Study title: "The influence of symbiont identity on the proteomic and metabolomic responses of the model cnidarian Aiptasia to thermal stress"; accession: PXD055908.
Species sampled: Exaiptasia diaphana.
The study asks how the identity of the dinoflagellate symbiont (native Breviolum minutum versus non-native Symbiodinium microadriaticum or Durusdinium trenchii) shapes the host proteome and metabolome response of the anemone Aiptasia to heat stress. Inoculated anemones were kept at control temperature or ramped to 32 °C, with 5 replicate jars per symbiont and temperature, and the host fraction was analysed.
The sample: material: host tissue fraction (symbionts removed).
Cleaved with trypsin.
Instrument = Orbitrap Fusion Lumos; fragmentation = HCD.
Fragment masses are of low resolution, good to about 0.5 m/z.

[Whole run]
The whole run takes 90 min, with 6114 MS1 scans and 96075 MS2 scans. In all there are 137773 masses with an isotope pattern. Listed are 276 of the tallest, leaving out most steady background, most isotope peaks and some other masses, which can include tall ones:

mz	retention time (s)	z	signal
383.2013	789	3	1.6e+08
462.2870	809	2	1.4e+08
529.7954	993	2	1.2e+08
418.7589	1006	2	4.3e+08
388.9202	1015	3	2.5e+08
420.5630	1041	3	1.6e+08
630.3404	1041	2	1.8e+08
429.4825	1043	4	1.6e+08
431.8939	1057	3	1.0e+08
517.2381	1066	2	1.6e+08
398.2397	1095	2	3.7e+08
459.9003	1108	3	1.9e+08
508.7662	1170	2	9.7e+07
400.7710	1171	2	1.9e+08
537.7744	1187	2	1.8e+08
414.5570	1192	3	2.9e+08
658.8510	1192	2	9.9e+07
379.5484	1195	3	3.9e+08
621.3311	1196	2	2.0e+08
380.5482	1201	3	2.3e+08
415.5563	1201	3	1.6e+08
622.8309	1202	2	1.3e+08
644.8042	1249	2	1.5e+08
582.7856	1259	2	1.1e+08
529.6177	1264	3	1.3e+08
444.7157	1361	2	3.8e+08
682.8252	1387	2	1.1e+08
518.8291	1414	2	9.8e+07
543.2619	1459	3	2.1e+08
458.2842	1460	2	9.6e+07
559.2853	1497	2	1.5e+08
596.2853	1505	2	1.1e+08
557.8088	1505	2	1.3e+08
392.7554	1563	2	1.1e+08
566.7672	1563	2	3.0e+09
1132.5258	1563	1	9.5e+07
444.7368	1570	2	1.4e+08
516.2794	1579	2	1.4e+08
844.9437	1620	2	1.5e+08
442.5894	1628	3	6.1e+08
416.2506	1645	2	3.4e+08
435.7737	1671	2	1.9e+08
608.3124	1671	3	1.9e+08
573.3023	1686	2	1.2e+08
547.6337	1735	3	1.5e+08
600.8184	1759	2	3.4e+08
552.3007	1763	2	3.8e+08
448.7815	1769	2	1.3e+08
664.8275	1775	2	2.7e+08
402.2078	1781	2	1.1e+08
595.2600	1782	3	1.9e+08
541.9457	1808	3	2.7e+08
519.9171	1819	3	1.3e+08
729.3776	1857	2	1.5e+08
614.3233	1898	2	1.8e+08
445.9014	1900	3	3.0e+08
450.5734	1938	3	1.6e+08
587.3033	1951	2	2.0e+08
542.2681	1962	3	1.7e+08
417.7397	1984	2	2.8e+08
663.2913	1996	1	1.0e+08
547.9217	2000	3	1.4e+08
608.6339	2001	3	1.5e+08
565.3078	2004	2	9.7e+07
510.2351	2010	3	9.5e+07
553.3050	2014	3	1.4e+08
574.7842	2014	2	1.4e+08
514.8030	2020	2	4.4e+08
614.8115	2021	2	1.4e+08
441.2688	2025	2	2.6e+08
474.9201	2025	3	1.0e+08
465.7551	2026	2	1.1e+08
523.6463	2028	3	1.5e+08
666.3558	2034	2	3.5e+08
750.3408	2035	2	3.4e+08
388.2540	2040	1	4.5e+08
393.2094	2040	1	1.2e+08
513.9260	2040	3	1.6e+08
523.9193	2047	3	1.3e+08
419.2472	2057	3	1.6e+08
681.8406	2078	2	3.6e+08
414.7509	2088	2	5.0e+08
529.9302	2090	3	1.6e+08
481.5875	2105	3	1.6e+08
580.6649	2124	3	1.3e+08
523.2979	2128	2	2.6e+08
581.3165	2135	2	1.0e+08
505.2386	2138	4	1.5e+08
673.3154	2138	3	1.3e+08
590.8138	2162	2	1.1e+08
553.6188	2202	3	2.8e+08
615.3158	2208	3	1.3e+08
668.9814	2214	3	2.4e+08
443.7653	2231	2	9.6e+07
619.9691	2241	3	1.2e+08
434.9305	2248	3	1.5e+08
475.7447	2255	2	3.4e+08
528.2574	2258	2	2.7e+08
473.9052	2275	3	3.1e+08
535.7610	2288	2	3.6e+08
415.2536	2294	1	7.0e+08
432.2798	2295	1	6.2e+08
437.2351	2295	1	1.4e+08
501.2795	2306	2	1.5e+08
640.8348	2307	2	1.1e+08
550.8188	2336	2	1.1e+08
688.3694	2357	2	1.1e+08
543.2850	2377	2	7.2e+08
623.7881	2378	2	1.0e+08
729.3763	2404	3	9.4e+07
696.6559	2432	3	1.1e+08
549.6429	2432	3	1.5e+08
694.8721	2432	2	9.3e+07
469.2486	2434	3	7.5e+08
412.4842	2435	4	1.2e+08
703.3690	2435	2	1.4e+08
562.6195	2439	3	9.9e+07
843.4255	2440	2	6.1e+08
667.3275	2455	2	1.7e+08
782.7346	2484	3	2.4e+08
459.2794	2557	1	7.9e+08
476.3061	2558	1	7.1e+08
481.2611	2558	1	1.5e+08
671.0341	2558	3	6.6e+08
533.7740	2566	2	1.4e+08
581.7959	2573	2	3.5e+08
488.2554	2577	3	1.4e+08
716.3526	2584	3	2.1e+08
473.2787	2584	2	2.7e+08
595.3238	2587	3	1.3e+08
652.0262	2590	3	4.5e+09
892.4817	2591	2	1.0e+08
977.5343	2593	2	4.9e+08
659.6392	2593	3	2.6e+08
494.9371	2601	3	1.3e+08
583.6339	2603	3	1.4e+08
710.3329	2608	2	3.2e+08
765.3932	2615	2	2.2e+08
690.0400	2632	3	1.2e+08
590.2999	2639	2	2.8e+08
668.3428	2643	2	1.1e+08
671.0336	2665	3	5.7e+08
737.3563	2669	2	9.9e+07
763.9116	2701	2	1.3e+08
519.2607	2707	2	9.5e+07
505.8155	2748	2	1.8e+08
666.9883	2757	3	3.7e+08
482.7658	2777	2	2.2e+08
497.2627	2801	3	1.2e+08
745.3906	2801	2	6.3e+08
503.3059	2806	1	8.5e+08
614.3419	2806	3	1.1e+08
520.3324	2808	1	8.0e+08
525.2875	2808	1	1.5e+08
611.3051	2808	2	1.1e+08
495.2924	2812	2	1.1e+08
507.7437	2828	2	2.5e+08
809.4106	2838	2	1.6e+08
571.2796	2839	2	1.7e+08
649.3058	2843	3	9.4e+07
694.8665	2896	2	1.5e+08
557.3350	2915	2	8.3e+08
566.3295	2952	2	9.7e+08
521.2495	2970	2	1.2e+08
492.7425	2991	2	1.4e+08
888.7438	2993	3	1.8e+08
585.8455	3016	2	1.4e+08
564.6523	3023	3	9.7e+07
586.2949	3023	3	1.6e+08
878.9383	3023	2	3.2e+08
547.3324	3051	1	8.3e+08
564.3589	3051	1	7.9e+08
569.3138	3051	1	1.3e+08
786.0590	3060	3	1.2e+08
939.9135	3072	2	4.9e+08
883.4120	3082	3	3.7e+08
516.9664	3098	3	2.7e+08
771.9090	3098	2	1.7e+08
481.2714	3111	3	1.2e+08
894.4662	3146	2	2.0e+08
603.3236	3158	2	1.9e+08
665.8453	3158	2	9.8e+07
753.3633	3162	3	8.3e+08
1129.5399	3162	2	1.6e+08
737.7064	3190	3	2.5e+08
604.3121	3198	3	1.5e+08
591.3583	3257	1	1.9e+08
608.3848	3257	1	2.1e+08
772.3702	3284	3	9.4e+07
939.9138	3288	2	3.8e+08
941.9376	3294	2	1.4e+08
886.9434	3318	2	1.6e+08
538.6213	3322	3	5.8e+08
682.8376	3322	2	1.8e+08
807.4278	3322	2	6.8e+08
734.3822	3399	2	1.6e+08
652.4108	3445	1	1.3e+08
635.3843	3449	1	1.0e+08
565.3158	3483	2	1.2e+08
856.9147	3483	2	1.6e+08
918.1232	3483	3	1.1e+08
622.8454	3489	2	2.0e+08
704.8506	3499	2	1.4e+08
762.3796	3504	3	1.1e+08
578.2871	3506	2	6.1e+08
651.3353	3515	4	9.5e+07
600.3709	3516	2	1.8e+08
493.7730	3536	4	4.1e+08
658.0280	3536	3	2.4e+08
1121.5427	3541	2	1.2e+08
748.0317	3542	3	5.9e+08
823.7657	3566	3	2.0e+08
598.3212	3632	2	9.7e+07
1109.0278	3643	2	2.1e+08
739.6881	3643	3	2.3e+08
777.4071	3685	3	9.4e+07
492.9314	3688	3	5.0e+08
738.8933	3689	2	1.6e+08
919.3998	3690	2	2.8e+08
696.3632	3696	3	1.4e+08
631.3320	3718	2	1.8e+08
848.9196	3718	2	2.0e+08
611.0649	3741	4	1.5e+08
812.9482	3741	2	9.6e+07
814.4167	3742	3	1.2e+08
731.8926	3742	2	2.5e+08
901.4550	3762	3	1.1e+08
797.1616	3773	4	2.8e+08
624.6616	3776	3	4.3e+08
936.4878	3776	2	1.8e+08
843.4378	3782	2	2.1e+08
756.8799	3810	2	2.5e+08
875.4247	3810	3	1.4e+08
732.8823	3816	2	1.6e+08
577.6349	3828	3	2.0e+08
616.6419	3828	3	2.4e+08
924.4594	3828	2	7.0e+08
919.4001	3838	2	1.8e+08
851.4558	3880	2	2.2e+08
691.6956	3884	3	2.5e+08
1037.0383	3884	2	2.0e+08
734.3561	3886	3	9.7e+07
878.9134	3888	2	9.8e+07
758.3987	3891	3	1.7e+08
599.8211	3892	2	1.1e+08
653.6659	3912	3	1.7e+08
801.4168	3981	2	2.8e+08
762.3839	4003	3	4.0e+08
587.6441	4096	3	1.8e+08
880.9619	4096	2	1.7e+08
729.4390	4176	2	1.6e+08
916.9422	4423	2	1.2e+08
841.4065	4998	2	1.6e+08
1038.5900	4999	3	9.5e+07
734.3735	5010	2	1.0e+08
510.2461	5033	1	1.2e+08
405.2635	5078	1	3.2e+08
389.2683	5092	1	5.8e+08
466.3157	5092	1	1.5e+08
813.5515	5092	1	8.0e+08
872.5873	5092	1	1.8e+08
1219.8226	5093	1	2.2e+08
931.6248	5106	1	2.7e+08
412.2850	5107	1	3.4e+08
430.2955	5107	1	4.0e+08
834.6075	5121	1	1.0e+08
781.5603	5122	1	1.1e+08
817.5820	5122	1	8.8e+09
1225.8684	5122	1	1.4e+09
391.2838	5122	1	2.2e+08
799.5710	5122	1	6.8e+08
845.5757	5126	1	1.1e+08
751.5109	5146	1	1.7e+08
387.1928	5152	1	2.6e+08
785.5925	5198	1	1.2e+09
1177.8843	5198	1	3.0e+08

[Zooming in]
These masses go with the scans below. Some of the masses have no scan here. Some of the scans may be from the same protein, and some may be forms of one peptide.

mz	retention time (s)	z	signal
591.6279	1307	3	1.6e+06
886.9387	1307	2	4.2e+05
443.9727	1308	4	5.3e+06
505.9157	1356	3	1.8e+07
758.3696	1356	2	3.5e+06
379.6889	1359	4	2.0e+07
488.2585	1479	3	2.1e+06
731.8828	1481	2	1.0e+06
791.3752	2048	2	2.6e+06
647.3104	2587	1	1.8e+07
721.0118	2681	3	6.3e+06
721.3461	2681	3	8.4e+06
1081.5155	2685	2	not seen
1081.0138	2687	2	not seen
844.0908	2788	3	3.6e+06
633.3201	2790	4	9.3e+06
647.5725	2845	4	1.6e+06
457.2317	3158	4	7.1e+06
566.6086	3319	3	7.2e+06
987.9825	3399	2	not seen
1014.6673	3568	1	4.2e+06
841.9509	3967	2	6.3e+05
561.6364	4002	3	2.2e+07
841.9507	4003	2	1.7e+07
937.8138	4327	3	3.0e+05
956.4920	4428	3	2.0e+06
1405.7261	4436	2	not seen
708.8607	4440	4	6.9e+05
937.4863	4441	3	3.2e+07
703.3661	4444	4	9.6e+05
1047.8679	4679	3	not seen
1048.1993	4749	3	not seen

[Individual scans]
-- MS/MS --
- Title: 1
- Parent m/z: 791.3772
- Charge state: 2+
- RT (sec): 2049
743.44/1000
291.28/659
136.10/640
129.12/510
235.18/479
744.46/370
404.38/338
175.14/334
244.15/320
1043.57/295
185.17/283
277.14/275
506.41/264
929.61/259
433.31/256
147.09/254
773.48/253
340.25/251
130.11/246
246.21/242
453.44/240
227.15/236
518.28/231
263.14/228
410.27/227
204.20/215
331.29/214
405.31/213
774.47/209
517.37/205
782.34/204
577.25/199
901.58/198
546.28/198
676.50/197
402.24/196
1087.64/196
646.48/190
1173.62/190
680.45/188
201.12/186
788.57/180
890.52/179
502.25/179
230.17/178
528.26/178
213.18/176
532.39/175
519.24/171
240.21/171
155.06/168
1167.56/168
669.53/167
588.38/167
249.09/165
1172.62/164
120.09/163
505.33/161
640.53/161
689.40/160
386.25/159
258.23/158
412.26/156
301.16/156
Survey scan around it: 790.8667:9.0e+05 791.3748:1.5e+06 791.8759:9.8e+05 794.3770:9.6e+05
Fragment ions: y1-H2O 129.12 | y1 147.09 | y2 204.20 | a2 235.18 | b2 263.14 | y3 291.28 | y4-H2O 386.25 | y4 404.38 | b3 410.27 | y5 517.37 | y6 646.48 | y7 743.44 | y7 isotope 744.46 | precursor-H2O++ 782.34 | y9 929.61 | y10 1043.57 | y11 1172.62
Best hit: YVM[Oxidation]ENGEPELISGK
How sure: almost certain
Lower-ranked matches: none
Protein: Xylose isomerase (A0A913Y744)

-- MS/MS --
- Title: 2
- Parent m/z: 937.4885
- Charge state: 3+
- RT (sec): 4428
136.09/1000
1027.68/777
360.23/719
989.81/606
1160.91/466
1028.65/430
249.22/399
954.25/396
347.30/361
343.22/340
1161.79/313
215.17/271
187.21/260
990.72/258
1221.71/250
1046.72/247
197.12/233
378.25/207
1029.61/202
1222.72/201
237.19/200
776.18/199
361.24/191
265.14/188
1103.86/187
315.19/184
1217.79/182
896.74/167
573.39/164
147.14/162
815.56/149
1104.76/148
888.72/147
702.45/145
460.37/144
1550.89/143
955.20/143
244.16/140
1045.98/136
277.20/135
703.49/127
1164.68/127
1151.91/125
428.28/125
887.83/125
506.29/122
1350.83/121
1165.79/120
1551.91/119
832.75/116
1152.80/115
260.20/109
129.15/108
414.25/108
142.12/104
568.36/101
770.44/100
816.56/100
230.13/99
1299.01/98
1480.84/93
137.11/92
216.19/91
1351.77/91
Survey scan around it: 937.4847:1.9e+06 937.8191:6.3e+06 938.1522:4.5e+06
Fragment ions: y1-H2O 129.15 | immonium Y 136.09 | y1 147.14 | a2 187.21 | b2-H2O 197.12 | b2 215.17 | y2 260.20 | y3 347.30 | b3-H2O 360.23 | b3-H2O isotope 361.24 | b3 378.25 | y4 460.37 | y5 573.39 | y6 702.45 | y14++ 776.18 | y7 815.56 | y7 isotope 816.56 | y15++ 832.75 | y16++ 896.74 | y17++ 954.25 | y18++ 989.81 | y9 1027.68 | y9 isotope 1028.65 | y19++ or b19-H2O++ 1045.98 | y20++ 1103.86 | y21++ 1160.91 | y10 1164.68 | y11 1221.71 | y11 isotope 1222.72 | y23++ 1299.01 | y12 1350.83 | y12 isotope 1351.77 | y14 1550.89 | y14 isotope 1551.91
Best hit: ITYINDLADQLAEEGHPDIELISLK
How sure: almost certain
Lower-ranked matches: none
Protein: Spectrin alpha chain (A0A913XIN2)

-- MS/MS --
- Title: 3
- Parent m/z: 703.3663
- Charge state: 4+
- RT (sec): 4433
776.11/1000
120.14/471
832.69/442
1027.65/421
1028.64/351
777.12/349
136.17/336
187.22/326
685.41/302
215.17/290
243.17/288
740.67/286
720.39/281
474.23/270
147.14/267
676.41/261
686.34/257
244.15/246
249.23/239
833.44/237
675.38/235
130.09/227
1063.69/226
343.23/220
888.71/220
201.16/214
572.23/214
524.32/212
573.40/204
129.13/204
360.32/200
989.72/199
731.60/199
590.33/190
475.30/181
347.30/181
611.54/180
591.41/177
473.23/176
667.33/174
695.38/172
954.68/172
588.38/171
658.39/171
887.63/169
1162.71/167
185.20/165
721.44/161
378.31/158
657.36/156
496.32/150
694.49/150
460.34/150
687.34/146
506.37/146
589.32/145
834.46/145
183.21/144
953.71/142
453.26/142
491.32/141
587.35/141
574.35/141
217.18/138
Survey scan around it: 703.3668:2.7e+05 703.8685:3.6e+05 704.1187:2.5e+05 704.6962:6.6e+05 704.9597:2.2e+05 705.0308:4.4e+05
The same neutral mass as scan 2, at another charge and at about the same time. The peaks in common include scan 2's b3, y1, y3, y4, y5, y9, y14++ and y15++.
Fragment ions: y1-H2O 129.13 | y1-NH3 130.09 | immonium Y 136.17 | y1 147.14 | a2 187.22 | b2 215.17 | y2-NH3 243.17 | y3 347.30 | b3 378.31 | y4 460.34 | b4 491.32 | y5 573.40 | b5-H2O 587.35 | b5-NH3 588.38 | y11++ 611.54 | b12-H2O++ 657.36 | y6-NH3 685.41 | b6 720.39 | b6 isotope 721.44 | y13++ 740.67 | y14++ 776.11 | y15++ 832.69 | b7 833.44 | b7 isotope 834.46 | y18++ or b18-H2O++ 989.72 | y9 1027.65
Best hit: ITYINDLADQLAEEGHPDIELISLK
How sure: almost certain
Lower-ranked matches: none
Protein: Spectrin alpha chain (A0A913XIN2)

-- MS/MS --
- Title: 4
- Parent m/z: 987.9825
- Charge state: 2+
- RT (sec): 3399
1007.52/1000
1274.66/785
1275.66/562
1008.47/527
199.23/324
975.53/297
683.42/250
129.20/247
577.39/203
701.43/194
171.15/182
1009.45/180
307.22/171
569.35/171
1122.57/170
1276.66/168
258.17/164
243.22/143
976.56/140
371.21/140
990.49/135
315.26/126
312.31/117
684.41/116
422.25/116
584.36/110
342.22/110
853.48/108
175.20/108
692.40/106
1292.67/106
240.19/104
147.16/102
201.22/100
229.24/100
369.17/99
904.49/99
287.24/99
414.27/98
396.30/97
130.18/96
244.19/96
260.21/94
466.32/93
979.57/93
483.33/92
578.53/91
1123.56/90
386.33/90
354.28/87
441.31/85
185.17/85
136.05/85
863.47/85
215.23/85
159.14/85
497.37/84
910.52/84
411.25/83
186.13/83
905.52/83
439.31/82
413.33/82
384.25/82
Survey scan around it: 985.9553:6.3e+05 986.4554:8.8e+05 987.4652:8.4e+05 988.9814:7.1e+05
Fragment ions: y1-H2O 129.20 | y1 147.16 | a2 171.15 | b2 199.23 | y2 307.22 | b3 312.31 | a4 413.33 | y3 422.25 | b4 441.31 | y4 or b5 569.35 | b6 or y5 683.42 | y7 or b8 853.48 | y8 910.52 | y9-NH3 990.49 | y9 1007.52 | y9 isotope 1008.47 | y10 1122.57 | y10 isotope 1123.56 | b13-H2O or y12-H2O 1274.66 | y12 1292.67
Best hit: VVIEQNGLDPGGLNFDC[Carbamidomethyl]K
How sure: almost certain
Lower-ranked matches: none
Protein: Xylose isomerase (A0A913Y744)

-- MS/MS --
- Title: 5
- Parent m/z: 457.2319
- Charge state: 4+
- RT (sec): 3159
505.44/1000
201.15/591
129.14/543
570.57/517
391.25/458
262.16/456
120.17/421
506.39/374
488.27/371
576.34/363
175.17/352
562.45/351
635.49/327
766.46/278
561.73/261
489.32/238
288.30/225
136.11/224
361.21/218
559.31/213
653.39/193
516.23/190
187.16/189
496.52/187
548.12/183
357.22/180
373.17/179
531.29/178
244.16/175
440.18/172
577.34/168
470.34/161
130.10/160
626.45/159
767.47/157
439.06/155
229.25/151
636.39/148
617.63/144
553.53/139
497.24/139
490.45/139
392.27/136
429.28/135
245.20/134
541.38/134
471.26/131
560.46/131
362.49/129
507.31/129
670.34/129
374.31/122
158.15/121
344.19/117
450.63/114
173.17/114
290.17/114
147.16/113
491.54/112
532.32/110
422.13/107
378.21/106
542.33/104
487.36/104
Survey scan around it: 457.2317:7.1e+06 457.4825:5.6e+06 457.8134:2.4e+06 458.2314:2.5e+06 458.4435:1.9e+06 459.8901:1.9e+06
Fragment ions: immonium F 120.17 | y1-NH3 158.15 | y1 175.17 | y2-H2O 244.16 | y2 262.16 | y3 or b3 391.25 | b4-H2O or y4-NH3 488.27 | b8++ or y4 505.44 | y5-NH3 559.31 | y5 576.34 | y5 isotope 577.34 | b5 653.39 | b6 766.46 | b6 isotope 767.47
Best hit: KFDDFLKDLQANESR
How sure: almost certain
Lower-ranked matches: none
Protein: Spectrin alpha chain (A0A913XIN2)

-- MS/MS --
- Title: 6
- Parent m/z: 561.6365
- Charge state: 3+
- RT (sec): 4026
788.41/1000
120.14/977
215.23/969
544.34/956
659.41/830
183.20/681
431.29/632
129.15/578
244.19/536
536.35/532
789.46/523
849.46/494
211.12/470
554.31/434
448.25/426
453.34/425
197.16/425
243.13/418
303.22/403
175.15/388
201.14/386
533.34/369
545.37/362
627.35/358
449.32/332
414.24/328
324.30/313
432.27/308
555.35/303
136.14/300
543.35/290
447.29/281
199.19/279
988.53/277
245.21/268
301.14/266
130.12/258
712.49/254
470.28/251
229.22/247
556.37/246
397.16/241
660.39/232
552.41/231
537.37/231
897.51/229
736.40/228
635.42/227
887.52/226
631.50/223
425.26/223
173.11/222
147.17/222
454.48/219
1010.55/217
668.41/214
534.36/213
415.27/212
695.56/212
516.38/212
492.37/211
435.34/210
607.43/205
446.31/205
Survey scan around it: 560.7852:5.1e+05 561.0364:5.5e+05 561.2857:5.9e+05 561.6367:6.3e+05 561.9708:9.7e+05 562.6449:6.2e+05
Fragment ions: y1 175.15 | a2 215.23 | b2 243.13 | y2 303.22 | a4 425.26 | y3 431.29 | b4-H2O or y7-H2O++ 435.34 | b8++ 448.25 | b4 453.34 | y4 544.34 | y4 isotope 545.37 | y5 659.41 | y5 isotope 660.39 | b6 695.56 | y6 788.41 | y6 isotope 789.46 | y7 887.52 | y8 988.53
Best hit: EIPILETVEDIQQR
How sure: almost certain
Lower-ranked matches: none
Protein: Spectrin alpha chain (A0A913XIN2)

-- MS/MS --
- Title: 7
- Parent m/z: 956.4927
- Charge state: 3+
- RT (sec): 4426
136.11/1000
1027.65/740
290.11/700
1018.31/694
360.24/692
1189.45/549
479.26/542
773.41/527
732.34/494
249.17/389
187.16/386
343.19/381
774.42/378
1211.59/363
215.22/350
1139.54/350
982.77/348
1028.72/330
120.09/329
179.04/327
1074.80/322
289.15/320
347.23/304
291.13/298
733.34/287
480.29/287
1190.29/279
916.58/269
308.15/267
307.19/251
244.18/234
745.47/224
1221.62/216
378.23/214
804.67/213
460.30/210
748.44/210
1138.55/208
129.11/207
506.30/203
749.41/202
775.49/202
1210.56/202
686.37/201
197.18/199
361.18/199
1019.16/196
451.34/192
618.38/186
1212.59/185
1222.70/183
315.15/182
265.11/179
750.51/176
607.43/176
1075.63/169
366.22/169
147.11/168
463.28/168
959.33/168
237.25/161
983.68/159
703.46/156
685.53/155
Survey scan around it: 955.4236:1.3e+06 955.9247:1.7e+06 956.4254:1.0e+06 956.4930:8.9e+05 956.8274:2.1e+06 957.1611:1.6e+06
Fragment ions: y1-H2O 129.11 | immonium Y 136.11 | y1 147.11 | a2 187.16 | b2-H2O 197.18 | b2 215.22 | y3 347.23 | b3-H2O 360.24 | b3-H2O isotope 361.18 | b3 378.23 | y4 460.30 | a4 463.28 | y6-NH3 685.53 | b6-NH3 703.46 | y14++ 804.67 | y17++ 982.77 | y18++ 1018.31 | y9 1027.65 | y9 isotope 1028.72 | y19++ 1074.80 | y21++ 1189.45 | y10 1221.62 | y10 isotope 1222.70
Best hit: ITYINDLADQLAEEGH[Carbamidomethyl]PDIELISLK
How sure: about even
Lower-ranked matches: ITYINDLADQLAEE[Carbamidomethyl]GHPDIELISLK - less likely; ITYINDLADQLAE[Carbamidomethyl]EGHPDIELISLK - less likely
Protein: Spectrin alpha chain (A0A913XIN2), if the peptide is right

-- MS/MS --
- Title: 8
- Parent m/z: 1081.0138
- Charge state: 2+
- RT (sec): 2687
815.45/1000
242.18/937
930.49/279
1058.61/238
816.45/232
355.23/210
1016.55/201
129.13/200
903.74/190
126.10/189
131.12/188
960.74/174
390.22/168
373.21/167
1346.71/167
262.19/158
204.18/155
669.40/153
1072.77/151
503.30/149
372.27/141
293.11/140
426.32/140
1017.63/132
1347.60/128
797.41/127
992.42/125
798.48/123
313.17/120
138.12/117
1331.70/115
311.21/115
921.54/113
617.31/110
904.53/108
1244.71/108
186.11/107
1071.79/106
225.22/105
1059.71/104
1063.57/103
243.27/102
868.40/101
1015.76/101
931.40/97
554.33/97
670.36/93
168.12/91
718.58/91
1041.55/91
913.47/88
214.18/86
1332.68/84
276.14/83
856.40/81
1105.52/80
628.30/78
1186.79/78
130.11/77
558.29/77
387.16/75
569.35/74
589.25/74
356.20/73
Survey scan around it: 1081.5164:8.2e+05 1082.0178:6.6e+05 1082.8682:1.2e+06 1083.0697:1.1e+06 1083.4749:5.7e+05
Fragment ions: y1-H2O 129.13 | a2 214.18 | b2-NH3 225.22 | b2 242.18 | y2 262.19 | b3 355.23 | b3 isotope 356.20 | y3-NH3 373.21 | y3 390.22 | b4 426.32 | y4 503.30 | a5 558.29 | b5-NH3 569.35 | y5 617.31 | y7-H2O 797.41 | y7 815.45 | y7 isotope 816.45 | y14++ 868.40 | y8-NH3 913.47 | y8 930.49 | y8 isotope 931.40 | y16++ 960.74 | y9-NH3 1041.55 | y9 1058.61 | y9 isotope 1059.71 | y10 1244.71 | y11 1331.70 | y11 isotope 1332.68 | b11 1346.71 | b11 isotope 1347.60
Best hit: LQIAC[Carbamidomethyl]DESWKDPTNLQDK
How sure: almost certain
Lower-ranked matches: none
Protein: Spectrin alpha chain (A0A913XIN2)

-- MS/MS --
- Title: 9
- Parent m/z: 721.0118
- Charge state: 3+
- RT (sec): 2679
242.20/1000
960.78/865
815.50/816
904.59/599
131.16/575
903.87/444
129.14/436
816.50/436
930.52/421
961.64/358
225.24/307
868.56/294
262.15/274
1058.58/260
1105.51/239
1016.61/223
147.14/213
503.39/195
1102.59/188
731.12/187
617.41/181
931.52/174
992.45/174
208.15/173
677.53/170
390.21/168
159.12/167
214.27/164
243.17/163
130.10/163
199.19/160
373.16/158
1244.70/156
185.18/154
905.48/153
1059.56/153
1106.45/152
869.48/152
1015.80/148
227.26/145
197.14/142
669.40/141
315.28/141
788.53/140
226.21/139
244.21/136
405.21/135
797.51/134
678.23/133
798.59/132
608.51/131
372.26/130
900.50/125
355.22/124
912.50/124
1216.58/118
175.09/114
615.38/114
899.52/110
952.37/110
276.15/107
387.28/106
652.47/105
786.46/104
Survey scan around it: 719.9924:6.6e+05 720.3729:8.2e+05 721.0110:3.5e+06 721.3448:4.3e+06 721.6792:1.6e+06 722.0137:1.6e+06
The same neutral mass as scan 8, in a different charge state and at about the same time. The peaks in common include that scan's y4, y5, y7, y8, y9, y10, y14++ and y16++.
Fragment ions: y1-H2O 129.14 | y1 147.14 | immonium W 159.12 | b2-NH3 225.24 | b2 242.20 | y2 262.15 | b3 355.22 | y3-H2O 372.26 | y3 390.21 | y4 503.39 | y5 617.41 | y12++ 731.12 | y13++ 788.53 | y7-H2O 797.51 | y7 815.50 | y7 isotope 816.50 | y14++ 868.56 | b8-H2O 899.52 | y15++ 903.87 | y8-H2O 912.50 | y8 930.52 | y8 isotope 931.52 | y16++ 960.78 | y9 1058.58 | y9 isotope 1059.56 | y10 1244.70
Best hit: LQIAC[Carbamidomethyl]DESWKDPTNLQDK
How sure: almost certain
Lower-ranked matches: none
Protein: Spectrin alpha chain (A0A913XIN2)

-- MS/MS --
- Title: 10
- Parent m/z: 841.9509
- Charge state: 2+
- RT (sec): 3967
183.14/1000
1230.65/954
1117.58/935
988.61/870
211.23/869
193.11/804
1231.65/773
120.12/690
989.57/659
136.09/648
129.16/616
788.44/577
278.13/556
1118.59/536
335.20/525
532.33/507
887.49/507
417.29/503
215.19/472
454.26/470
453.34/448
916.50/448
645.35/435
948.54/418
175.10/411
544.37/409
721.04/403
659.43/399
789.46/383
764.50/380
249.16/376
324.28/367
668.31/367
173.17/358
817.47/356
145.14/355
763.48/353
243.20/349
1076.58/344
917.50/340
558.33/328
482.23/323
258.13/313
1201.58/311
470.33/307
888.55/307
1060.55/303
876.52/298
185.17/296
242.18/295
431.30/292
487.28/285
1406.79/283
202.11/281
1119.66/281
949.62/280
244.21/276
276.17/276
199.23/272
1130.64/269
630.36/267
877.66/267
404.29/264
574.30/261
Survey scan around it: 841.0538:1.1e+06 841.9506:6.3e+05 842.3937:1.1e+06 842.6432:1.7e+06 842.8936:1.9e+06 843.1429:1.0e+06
Same neutral mass as scan 6, at another charge. Shared peaks include scan 6's b4, y1, y3, y4, y5, y6, y7 and y8.
Fragment ions: y1 175.10 | a2 215.19 | b2 243.20 | y3 431.30 | b4 453.34 | y4 544.37 | y5 659.43 | y12++ 721.04 | y6 788.44 | y7 887.49 | y7 isotope 888.55 | y8 988.61 | y8 isotope 989.57 | y9 1117.58 | y9 isotope 1118.59 | y10 1230.65 | y10 isotope 1231.65
Best hit: EIPILETVEDIQQR
How sure: almost certain
Lower-ranked matches: none
Protein: Spectrin alpha chain (A0A913XIN2)

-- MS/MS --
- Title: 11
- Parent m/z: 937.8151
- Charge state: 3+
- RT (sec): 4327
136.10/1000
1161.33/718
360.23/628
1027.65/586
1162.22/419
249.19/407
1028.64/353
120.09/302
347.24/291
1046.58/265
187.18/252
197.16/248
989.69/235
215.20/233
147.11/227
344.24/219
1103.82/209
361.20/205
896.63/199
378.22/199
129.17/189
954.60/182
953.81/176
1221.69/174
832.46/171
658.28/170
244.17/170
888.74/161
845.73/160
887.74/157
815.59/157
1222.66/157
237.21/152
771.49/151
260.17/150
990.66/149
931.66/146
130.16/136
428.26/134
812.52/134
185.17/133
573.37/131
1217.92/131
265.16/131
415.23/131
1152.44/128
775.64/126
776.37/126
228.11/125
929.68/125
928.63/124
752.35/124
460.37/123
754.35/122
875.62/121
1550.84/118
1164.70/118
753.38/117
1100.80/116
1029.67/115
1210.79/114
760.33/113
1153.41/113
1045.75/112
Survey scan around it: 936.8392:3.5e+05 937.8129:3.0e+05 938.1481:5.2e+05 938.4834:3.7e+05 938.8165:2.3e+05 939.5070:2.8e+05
Relative to scan 2, this peptide measures about 0.98 Da heavier. The peaks in common include that scan's y11, y14, y14++, y15++, y16++, y18++, y20++ and y21++.
Fragment ions: y1-H2O 129.17 | immonium Y 136.10 | y1 147.11 | a2 187.18 | b2-H2O 197.16 | b2 215.20 | y2 260.17 | y3 347.24 | b3-H2O 360.23 | b3-H2O isotope 361.20 | b3 378.22 | y4 460.37 | y5 573.37 | y14++ 776.37 | y7 or b15-H2O++ 815.59 | y15++ 832.46 | y16++ 896.63 | y18++ 989.69 | y9 1027.65 | y9 isotope 1028.64 | y20++ 1103.82 | y21++ 1161.33 | y10 1164.70 | y22++ 1217.92 | y11 1221.69 | y11 isotope 1222.66 | y14 1550.84
Best hit: ITYIN[Deamidated]DLADQLAEEGHPDIELISLK
How sure: highly likely
Lower-ranked matches: none
Protein: Spectrin alpha chain (A0A913XIN2)

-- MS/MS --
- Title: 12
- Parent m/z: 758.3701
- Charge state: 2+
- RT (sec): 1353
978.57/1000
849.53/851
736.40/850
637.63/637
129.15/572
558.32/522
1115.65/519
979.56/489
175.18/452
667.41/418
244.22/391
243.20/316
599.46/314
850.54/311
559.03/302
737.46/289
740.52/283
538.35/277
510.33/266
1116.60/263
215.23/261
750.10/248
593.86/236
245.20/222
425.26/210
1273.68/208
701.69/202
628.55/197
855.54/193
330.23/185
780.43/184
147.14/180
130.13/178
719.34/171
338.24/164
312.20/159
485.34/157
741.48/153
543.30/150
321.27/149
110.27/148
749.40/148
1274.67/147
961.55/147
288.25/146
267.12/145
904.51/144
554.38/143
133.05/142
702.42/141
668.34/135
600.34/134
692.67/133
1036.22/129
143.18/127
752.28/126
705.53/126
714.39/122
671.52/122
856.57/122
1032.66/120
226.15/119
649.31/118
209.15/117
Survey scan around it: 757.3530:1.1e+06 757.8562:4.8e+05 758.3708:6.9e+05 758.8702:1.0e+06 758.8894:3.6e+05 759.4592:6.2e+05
Fragment ions: immonium H 110.27 | y1 175.18 | a2 215.23 | b2 243.20 | b3-H2O 312.20 | y2-NH3 321.27 | b3 330.23 | y2 338.24 | y6++ 425.26 | y3 485.34 | a5 510.33 | b5 538.35 | y8++ 558.32 | y9++ 593.86 | y4 599.46 | y4 isotope 600.34 | y10++ 637.63 | b6-H2O 649.31 | b6 667.41 | b6 isotope 668.34 | b11++ 671.52 | y5 736.40 | y5 isotope 737.46 | precursor-H2O++ 749.40 | b7 780.43 | y6 849.53 | y6 isotope 850.54 | y7-NH3 961.55 | y7 978.57 | y7 isotope 979.56 | y8 1115.65 | y8 isotope 1116.60 | y10 1273.68 | y10 isotope 1274.67
Best hit: LESAHEIHNFYR
How sure: almost certain
Lower-ranked matches: none
Protein: Spectrin alpha chain (A0A913XIN2)

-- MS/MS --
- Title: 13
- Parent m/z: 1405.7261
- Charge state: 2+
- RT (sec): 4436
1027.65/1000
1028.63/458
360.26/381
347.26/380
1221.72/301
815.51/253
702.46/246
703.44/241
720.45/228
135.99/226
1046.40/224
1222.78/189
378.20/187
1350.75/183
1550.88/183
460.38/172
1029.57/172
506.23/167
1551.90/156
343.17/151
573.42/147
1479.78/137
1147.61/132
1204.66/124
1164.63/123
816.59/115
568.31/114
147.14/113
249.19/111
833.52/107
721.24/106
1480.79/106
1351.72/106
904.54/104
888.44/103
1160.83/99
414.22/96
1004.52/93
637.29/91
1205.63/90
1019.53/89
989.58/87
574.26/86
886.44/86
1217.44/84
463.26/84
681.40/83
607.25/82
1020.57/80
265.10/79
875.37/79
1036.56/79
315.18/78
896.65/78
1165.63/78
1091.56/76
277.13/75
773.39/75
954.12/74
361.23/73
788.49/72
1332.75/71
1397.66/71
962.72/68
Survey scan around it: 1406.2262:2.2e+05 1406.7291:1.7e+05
Same neutral mass as scan 3, in a different charge state and at about the same time. Shared peaks include scan 3's b3, b6, b7, y1, y3, y4, y5 and y9.
Fragment ions: immonium Y 135.99 | y1 147.14 | y3 347.26 | b3-H2O 360.26 | b3 378.20 | y4 460.38 | a4 463.26 | y5 573.42 | y6 702.46 | b6 720.45 | y7 815.51 | y7 isotope 816.59 | b7 833.52 | b8-H2O 886.44 | y16++ 896.65 | b8 904.54 | y17++ 954.12 | b9 1019.53 | y9 1027.65 | y9 isotope 1028.63 | b10 1147.61 | y21++ 1160.83 | y10 1164.63 | y10 isotope 1165.63 | y11-NH3 1204.66 | y11-NH3 isotope 1205.63 | y22++ 1217.44 | y11 1221.72 | y11 isotope 1222.78 | y12-H2O 1332.75 | y12 1350.75 | y12 isotope 1351.72 | y13 1479.78 | y13 isotope 1480.79 | y14 1550.88 | y14 isotope 1551.90
Best hit: ITYINDLADQLAEEGHPDIELISLK
How sure: almost certain
Lower-ranked matches: none
Protein: Spectrin alpha chain (A0A913XIN2)

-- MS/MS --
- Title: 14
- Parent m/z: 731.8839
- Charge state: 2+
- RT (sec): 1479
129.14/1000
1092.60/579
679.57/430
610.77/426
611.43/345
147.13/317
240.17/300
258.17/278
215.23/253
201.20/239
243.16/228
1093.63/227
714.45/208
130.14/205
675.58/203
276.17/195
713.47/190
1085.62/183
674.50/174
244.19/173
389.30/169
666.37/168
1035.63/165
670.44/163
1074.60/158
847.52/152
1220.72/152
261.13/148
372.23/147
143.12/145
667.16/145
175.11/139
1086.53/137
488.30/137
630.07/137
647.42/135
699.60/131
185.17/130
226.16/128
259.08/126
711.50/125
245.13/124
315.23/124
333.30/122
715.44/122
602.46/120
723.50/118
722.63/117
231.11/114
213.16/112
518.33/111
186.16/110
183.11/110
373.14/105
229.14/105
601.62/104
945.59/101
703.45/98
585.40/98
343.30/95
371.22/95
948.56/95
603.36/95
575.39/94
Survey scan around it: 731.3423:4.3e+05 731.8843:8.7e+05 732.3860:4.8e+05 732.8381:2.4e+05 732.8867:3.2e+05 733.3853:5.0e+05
Fragment ions: y1-H2O 129.14 | y1 147.13 | a2 215.23 | b2 243.16 | y2-H2O 258.17 | y2 276.17 | a3 343.30 | b3 371.22 | y3 389.30 | y4 518.33 | y11++ 610.77 | y5 647.42 | y12++ 675.58 | b7 703.45 | y7 847.52 | b9 945.59 | y8 948.56 | y9 1035.63 | b10 1074.60 | y10 1092.60 | y10 isotope 1093.63 | y11 1220.72
Best hit: IEKGSTSLEELEK
How sure: almost certain
Lower-ranked matches: none
Protein: Xylose isomerase (A0A913Y744)

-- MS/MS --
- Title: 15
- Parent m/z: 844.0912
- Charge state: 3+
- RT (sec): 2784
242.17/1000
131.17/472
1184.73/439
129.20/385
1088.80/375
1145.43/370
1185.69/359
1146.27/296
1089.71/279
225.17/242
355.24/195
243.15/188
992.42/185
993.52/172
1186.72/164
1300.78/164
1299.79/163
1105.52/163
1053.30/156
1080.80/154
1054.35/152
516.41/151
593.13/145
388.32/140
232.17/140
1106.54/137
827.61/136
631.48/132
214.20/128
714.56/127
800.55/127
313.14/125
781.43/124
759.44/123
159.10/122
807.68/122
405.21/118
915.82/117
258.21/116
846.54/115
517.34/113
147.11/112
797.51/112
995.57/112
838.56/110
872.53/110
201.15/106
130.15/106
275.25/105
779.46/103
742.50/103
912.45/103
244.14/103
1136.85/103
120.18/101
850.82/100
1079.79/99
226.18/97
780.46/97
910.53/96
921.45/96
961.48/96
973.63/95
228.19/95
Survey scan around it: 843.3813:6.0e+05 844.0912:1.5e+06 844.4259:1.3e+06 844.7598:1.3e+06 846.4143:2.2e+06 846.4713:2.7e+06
Relative to scan 9, this peptide measures about 369.24 Da heavier. Recurring here: scan 9's b2, b3 and y1. Moved by the same mass: that scan's y2 to 631.48 (y5 here), y3 to 759.44 (y6 here), y4 to 872.53 (y7 here), y7 to 1184.73 (y10 here), y8 to 1299.79 (y11 here).
Fragment ions: y1-H2O 129.20 | y1 147.11 | immonium W 159.10 | a2 214.20 | b2-NH3 225.17 | b2 242.17 | y2-NH3 258.21 | y2 275.25 | b3 355.24 | y3 388.32 | y4 516.41 | y10++ 593.13 | y5 631.48 | y12++ 714.56 | y6-NH3 742.50 | y6 759.44 | y13++ 807.68 | y7 872.53 | y15++ 915.82 | y17++ 1053.30 | y18++ 1088.80 | y19++ 1145.43 | y10 1184.73 | y10 isotope 1185.69 | y11 1299.79 | y11 isotope 1300.78
Best hit: LQIAC[Carbamidomethyl]DESWKDPTNLQDKLQK
How sure: almost certain
Lower-ranked matches: none
Protein: Spectrin alpha chain (A0A913XIN2)

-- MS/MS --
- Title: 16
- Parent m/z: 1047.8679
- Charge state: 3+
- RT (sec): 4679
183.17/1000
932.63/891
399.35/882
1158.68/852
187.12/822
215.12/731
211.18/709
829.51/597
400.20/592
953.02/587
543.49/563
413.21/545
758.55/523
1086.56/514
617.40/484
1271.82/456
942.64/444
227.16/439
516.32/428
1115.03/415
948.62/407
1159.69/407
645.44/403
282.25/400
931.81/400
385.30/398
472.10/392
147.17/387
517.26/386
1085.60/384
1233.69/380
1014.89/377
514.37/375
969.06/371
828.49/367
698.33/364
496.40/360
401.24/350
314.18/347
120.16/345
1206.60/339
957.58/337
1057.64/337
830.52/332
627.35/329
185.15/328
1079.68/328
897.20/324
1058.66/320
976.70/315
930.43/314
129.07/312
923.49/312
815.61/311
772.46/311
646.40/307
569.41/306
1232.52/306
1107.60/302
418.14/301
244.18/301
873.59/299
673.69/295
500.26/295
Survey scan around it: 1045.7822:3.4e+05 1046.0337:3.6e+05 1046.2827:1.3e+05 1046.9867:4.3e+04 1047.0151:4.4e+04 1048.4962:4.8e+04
Fragment ions: y1 147.17 | a2 187.12 | b2 215.12 | y3-H2O 385.30 | y4 516.32 | y5 645.44 | b7 698.33 | y6 758.55 | y7 829.51 | y7 isotope 830.52 | y8 942.64 | y9 1057.64 | y19++ 1079.68 | y20++ 1115.03 | y10 1158.68 | y10 isotope 1159.69 | y11 1271.82
Best hit: DVAPEGETLAETNANLDEITDLALELQKK as its M+1 isotope
How sure: almost certain
Lower-ranked matches: none
Protein: Xylose isomerase (A0A913Y744)

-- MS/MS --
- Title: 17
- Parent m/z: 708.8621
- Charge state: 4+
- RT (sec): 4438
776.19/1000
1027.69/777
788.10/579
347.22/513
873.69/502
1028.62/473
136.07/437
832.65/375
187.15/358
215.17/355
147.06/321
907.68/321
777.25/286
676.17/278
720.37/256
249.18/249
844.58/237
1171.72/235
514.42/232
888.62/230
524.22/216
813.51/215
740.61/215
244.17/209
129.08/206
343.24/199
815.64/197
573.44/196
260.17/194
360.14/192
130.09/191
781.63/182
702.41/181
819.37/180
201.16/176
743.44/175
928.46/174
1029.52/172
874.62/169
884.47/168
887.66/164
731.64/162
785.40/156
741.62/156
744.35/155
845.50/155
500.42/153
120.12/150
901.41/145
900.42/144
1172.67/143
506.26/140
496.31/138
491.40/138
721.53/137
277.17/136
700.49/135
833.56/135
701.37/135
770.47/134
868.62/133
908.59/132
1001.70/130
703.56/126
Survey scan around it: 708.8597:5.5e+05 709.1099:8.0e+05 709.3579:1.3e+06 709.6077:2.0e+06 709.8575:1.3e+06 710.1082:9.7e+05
Relative to scan 2, the neutral mass is about 21.98 Da heavier. Shared peaks include that scan's y2, y3, y5, y6, y7, y9, y14++ and y15++. Moved by the same mass, divided by the ion's charge: that scan's y21++ to 1171.72.
Fragment ions: y1-H2O 129.08 | immonium Y 136.07 | y1 147.06 | a2 187.15 | b2 215.17 | y2 260.17 | y3 347.22 | b4 491.40 | y9++ 514.42 | y5 573.44 | y12++ 676.17 | y6 702.41 | b6 720.37 | b6 isotope 721.53 | y13++ 740.61 | y14++ 776.19 | y7 815.64 | y22+++ 819.37 | y15++ 832.65 | y23+++ 873.69 | y9 1027.69 | y9 isotope 1028.62 | y21++ 1171.72
Best hit: ITYINDLADQLAEEGHPDIELISLK with a sodium ion in place of a proton (+21.982 Da); the site is not settled
How sure: highly likely
Lower-ranked matches: none
Protein: Spectrin alpha chain (A0A913XIN2)

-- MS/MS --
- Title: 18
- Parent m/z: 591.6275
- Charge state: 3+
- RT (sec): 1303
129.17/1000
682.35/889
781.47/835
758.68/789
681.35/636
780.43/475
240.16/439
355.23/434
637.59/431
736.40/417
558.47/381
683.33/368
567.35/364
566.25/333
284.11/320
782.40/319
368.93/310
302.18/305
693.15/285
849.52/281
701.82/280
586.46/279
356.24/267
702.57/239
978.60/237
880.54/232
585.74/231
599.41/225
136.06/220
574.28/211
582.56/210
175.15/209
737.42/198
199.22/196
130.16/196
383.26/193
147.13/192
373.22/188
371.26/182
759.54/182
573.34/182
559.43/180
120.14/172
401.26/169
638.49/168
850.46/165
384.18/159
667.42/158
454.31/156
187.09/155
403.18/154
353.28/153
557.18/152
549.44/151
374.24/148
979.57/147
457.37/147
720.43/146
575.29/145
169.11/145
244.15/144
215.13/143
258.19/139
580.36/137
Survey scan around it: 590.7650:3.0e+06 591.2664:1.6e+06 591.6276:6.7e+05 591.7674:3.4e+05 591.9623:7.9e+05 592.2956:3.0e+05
Against scan 12, the neutral mass is about 257.14 Da heavier. Shared peaks include scan 12's y1, y4, y5, y6, y7, y8++ and y10++.
Fragment ions: immonium F 120.14 | immonium Y 136.06 | y1 175.15 | b2-H2O 240.16 | b2 258.19 | b3-H2O 353.28 | y5++ 368.93 | b3 371.26 | y8++ 558.47 | y4 599.41 | y10++ 637.59 | y11++ 701.82 | y5 736.40 | y5 isotope 737.42 | y12++ 758.68 | y6 849.52 | y6 isotope 850.46 | y7 978.60 | y7 isotope 979.57
Best hit: EKLESAHEIHNFYR
How sure: almost certain
Lower-ranked matches: none
Protein: Spectrin alpha chain (A0A913XIN2)

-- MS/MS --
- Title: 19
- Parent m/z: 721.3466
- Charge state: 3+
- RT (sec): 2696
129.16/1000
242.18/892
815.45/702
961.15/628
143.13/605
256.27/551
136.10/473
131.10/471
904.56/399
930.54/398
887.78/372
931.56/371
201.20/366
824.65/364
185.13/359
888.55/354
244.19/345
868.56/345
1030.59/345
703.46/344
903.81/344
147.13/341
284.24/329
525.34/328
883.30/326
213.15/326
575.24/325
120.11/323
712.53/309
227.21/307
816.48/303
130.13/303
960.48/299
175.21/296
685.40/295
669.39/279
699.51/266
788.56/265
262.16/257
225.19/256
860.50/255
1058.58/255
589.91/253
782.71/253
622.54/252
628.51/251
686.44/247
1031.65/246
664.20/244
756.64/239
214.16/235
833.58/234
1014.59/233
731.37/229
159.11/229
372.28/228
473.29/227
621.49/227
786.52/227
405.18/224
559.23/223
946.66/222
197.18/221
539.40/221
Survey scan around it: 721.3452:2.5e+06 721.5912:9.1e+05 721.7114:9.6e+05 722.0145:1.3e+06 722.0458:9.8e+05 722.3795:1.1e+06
Fragment ions: y1-H2O 129.16 | y1 147.13 | immonium W 159.11 | b2-NH3 225.19 | b2 242.18 | y2 262.16 | y3-H2O 372.28 | y13++ 788.56 | y7 815.45 | y7 isotope 816.48 | y14++ 868.56 | y15++ 903.81 | y8 930.54 | y16++ 960.48 | y9 1058.58
Best hit: LQIAC[Carbamidomethyl]DESWKDPTNLQDK as its M+1 isotope
How sure: almost certain
Lower-ranked matches: none
Protein: Spectrin alpha chain (A0A913XIN2)

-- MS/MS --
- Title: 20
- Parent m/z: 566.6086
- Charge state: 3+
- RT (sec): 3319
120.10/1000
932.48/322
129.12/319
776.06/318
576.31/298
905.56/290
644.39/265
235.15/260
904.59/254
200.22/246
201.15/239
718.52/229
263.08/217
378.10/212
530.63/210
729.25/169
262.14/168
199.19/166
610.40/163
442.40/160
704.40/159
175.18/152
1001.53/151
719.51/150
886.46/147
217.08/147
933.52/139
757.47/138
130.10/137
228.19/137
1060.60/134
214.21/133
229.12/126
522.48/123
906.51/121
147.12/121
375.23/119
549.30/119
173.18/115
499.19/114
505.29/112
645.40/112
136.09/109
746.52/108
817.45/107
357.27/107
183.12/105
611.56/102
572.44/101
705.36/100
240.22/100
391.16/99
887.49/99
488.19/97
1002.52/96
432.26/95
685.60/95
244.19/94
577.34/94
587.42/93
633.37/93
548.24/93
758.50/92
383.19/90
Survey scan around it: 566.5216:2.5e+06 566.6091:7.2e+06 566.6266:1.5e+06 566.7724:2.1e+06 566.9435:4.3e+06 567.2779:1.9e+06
Relative to scan 5, the neutral mass is about 128.09 Da lighter. The peaks in common include scan 5's y1, y2 and y5.
Fragment ions: immonium F 120.10 | y1 175.18 | a2 235.15 | y2-H2O 244.19 | y2 262.14 | b2 263.08 | b3 378.10 | y3 391.16 | b7-H2O++ 432.26 | y4 505.29 | y5 576.31 | y5 isotope 577.34 | y10++ 587.42 | y6 704.40 | y12++ 718.52 | y13++ 776.06 | y7 817.45 | y8 932.48 | y8 isotope 933.52 | y9 1060.60
Best hit: FDDFLKDLQANESR
How sure: almost certain
Lower-ranked matches: none
Protein: Spectrin alpha chain (A0A913XIN2)

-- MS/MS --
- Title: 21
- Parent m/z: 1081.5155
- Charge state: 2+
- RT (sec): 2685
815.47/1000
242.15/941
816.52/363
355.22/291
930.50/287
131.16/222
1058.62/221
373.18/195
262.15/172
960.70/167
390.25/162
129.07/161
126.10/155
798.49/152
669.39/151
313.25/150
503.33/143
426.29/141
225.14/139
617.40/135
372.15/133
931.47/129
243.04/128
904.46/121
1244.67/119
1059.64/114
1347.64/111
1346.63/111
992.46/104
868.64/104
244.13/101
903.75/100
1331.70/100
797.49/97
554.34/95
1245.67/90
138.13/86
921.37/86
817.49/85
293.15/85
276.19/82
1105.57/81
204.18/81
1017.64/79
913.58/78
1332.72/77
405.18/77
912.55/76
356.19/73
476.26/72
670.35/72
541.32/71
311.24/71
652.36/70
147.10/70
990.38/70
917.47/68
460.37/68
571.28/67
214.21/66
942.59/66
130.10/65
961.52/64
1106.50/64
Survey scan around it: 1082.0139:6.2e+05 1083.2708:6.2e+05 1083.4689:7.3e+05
Fragment ions: y1-H2O 129.07 | y1 147.10 | a2 214.21 | b2-NH3 225.14 | b2 242.15 | y2 262.15 | b3 355.22 | b3 isotope 356.19 | y3-H2O 372.15 | y3-NH3 373.18 | y3 390.25 | b4 426.29 | y4 503.33 | y5 617.40 | y7-H2O 797.49 | y7-NH3 798.49 | y7 815.47 | y7 isotope 816.52 | y14++ 868.64 | y8-H2O 912.55 | y8-NH3 913.58 | b8 917.47 | y8 930.50 | y8 isotope 931.47 | y16++ 960.70 | y9 1058.62 | y9 isotope 1059.64 | y10 1244.67 | y10 isotope 1245.67 | y11 1331.70 | y11 isotope 1332.72 | b11 1346.63 | b11 isotope 1347.64
Best hit: LQIAC[Carbamidomethyl]DESWKDPTNLQDK as its M+1 isotope
How sure: almost certain
Lower-ranked matches: none
Protein: Spectrin alpha chain (A0A913XIN2)

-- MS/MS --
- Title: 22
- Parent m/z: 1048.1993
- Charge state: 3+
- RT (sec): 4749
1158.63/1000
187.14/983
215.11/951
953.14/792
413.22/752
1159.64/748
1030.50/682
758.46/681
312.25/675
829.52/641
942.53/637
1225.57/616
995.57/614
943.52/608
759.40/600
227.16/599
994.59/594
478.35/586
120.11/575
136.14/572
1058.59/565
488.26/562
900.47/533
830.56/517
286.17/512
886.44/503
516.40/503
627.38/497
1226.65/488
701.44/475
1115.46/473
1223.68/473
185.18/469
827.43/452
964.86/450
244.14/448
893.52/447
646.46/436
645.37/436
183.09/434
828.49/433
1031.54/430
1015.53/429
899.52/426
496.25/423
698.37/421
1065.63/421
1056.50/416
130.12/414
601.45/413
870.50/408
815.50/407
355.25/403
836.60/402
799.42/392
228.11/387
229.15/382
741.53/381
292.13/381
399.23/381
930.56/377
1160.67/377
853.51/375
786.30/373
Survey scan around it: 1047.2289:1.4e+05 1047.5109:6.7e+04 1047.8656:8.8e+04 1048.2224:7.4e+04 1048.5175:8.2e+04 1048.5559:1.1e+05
Fragment ions: a2 187.14 | b2 215.11 | b3 286.17 | y4 516.40 | y5 645.37 | b7 698.37 | y6 758.46 | b8 799.42 | y7 829.52 | y8 942.53 | y17++ 964.86 | y18++ 1015.53 | y10 1158.63 | y10 isotope 1159.64
Best hit: DVAPEGETLAETNANLDEITDLALELQKK as its M+2 isotope
How sure: more likely than not
Lower-ranked matches: DVAPEGETLAETN[Deamidated]ANLDEITDLALELQKK as its M+1 isotope - less likely; DVAPEGETLAETNAN[Deamidated]LDEITDLALELQKK as its M+1 isotope - less likely
Protein: Xylose isomerase (A0A913Y744)

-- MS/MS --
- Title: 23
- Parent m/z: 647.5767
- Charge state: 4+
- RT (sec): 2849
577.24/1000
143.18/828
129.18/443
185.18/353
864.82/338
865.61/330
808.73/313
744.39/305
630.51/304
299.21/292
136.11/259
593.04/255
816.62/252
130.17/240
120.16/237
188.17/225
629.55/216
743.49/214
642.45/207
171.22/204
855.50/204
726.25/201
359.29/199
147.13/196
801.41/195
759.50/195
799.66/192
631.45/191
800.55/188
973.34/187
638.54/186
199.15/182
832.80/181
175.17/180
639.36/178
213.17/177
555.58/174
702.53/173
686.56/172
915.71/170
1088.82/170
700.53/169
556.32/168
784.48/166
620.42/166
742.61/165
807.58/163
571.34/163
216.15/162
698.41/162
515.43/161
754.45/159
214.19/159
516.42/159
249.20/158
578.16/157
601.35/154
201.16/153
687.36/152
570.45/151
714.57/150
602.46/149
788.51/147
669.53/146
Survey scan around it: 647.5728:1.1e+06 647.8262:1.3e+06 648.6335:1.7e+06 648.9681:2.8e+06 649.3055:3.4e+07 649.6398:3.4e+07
Relative to scan 15, the neutral mass is about 57.03 Da heavier. Recurring here: scan 15's y1, y6, y10++, y12++, y13++, y15++ and y18++. Moved by the same mass: scan 15's b2 to 299.21.
Fragment ions: y1-H2O 129.18 | a1 143.18 | y1 147.13 | b1 171.22 | b2 299.21 | y10++ 593.04 | b11++ or y17+++ 702.53 | y12++ 714.57 | y18+++ 726.25 | y6 759.50 | b13++ 801.41 | y13++ 807.58 | y7-NH3 855.50 | y15++ 915.71 | y16++ 973.34 | y18++ 1088.82
Best hit: [Carbamidomethyl]-LQIAC[Carbamidomethyl]DESWKDPTNLQDKLQK
How sure: highly likely
Lower-ranked matches: none
Protein: Spectrin alpha chain (A0A913XIN2)

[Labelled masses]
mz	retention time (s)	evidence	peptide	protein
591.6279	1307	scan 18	EKLESAHEIHNFYR	Spectrin alpha chain (A0A913XIN2)
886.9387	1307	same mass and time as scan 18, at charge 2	EKLESAHEIHNFYR	Spectrin alpha chain (A0A913XIN2)
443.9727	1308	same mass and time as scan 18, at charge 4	EKLESAHEIHNFYR	Spectrin alpha chain (A0A913XIN2)
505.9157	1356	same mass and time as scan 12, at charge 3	LESAHEIHNFYR	Spectrin alpha chain (A0A913XIN2)
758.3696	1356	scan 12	LESAHEIHNFYR	Spectrin alpha chain (A0A913XIN2)
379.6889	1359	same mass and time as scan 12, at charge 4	LESAHEIHNFYR	Spectrin alpha chain (A0A913XIN2)
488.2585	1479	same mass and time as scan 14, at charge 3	IEKGSTSLEELEK	Xylose isomerase (A0A913Y744)
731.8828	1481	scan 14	IEKGSTSLEELEK	Xylose isomerase (A0A913Y744)
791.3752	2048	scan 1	YVM[Oxidation]ENGEPELISGK	Xylose isomerase (A0A913Y744)
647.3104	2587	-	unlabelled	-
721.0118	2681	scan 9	LQIAC[Carbamidomethyl]DESWKDPTNLQDK	Spectrin alpha chain (A0A913XIN2)
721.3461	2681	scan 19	LQIAC[Carbamidomethyl]DESWKDPTNLQDK as its M+1 isotope	Spectrin alpha chain (A0A913XIN2)
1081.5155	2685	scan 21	LQIAC[Carbamidomethyl]DESWKDPTNLQDK as its M+1 isotope	Spectrin alpha chain (A0A913XIN2)
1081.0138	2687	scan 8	LQIAC[Carbamidomethyl]DESWKDPTNLQDK	Spectrin alpha chain (A0A913XIN2)
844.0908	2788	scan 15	LQIAC[Carbamidomethyl]DESWKDPTNLQDKLQK	Spectrin alpha chain (A0A913XIN2)
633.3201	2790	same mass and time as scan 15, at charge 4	LQIAC[Carbamidomethyl]DESWKDPTNLQDKLQK	Spectrin alpha chain (A0A913XIN2)
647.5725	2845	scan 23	[Carbamidomethyl]-LQIAC[Carbamidomethyl]DESWKDPTNLQDKLQK	Spectrin alpha chain (A0A913XIN2)
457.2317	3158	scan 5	KFDDFLKDLQANESR	Spectrin alpha chain (A0A913XIN2)
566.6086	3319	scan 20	FDDFLKDLQANESR	Spectrin alpha chain (A0A913XIN2)
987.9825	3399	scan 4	VVIEQNGLDPGGLNFDC[Carbamidomethyl]K	Xylose isomerase (A0A913Y744)
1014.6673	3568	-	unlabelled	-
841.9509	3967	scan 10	EIPILETVEDIQQR	Spectrin alpha chain (A0A913XIN2)
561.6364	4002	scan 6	EIPILETVEDIQQR	Spectrin alpha chain (A0A913XIN2)
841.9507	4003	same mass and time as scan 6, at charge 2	EIPILETVEDIQQR	Spectrin alpha chain (A0A913XIN2)
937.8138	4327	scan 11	ITYIN[Deamidated]DLADQLAEEGHPDIELISLK	Spectrin alpha chain (A0A913XIN2)
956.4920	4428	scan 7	ITYINDLADQLAEEGH[Carbamidomethyl]PDIELISLK (only a guess)	Spectrin alpha chain (A0A913XIN2), if the peptide is right
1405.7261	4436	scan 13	ITYINDLADQLAEEGHPDIELISLK	Spectrin alpha chain (A0A913XIN2)
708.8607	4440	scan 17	ITYINDLADQLAEEGHPDIELISLK with a sodium ion in place of a proton (+21.982 Da); the site is not settled	Spectrin alpha chain (A0A913XIN2)
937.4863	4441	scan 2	ITYINDLADQLAEEGHPDIELISLK	Spectrin alpha chain (A0A913XIN2)
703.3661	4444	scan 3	ITYINDLADQLAEEGHPDIELISLK	Spectrin alpha chain (A0A913XIN2)
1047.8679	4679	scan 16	DVAPEGETLAETNANLDEITDLALELQKK as its M+1 isotope	Xylose isomerase (A0A913Y744)
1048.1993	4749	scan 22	DVAPEGETLAETNANLDEITDLALELQKK as its M+2 isotope (uncertain)	Xylose isomerase (A0A913Y744)

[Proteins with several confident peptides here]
- Scans 1, 4, 14, 16 and 22: 4 peptides of Xylose isomerase (A0A913Y744). These scans cover residues 124-152, 344-361 and 418-444 of its 456 residues.
- Scans 2, 3, 5, 6, 8, 9, 10, 11, 12, 13, 15, 17, 18, 19, 20, 21 and 23: 8 peptides of Spectrin alpha chain (A0A913XIN2). These scans cover residues 9-22, 68-88, 194-233 and 253-266 of its 2413 residues. Scan 7 may belong here too.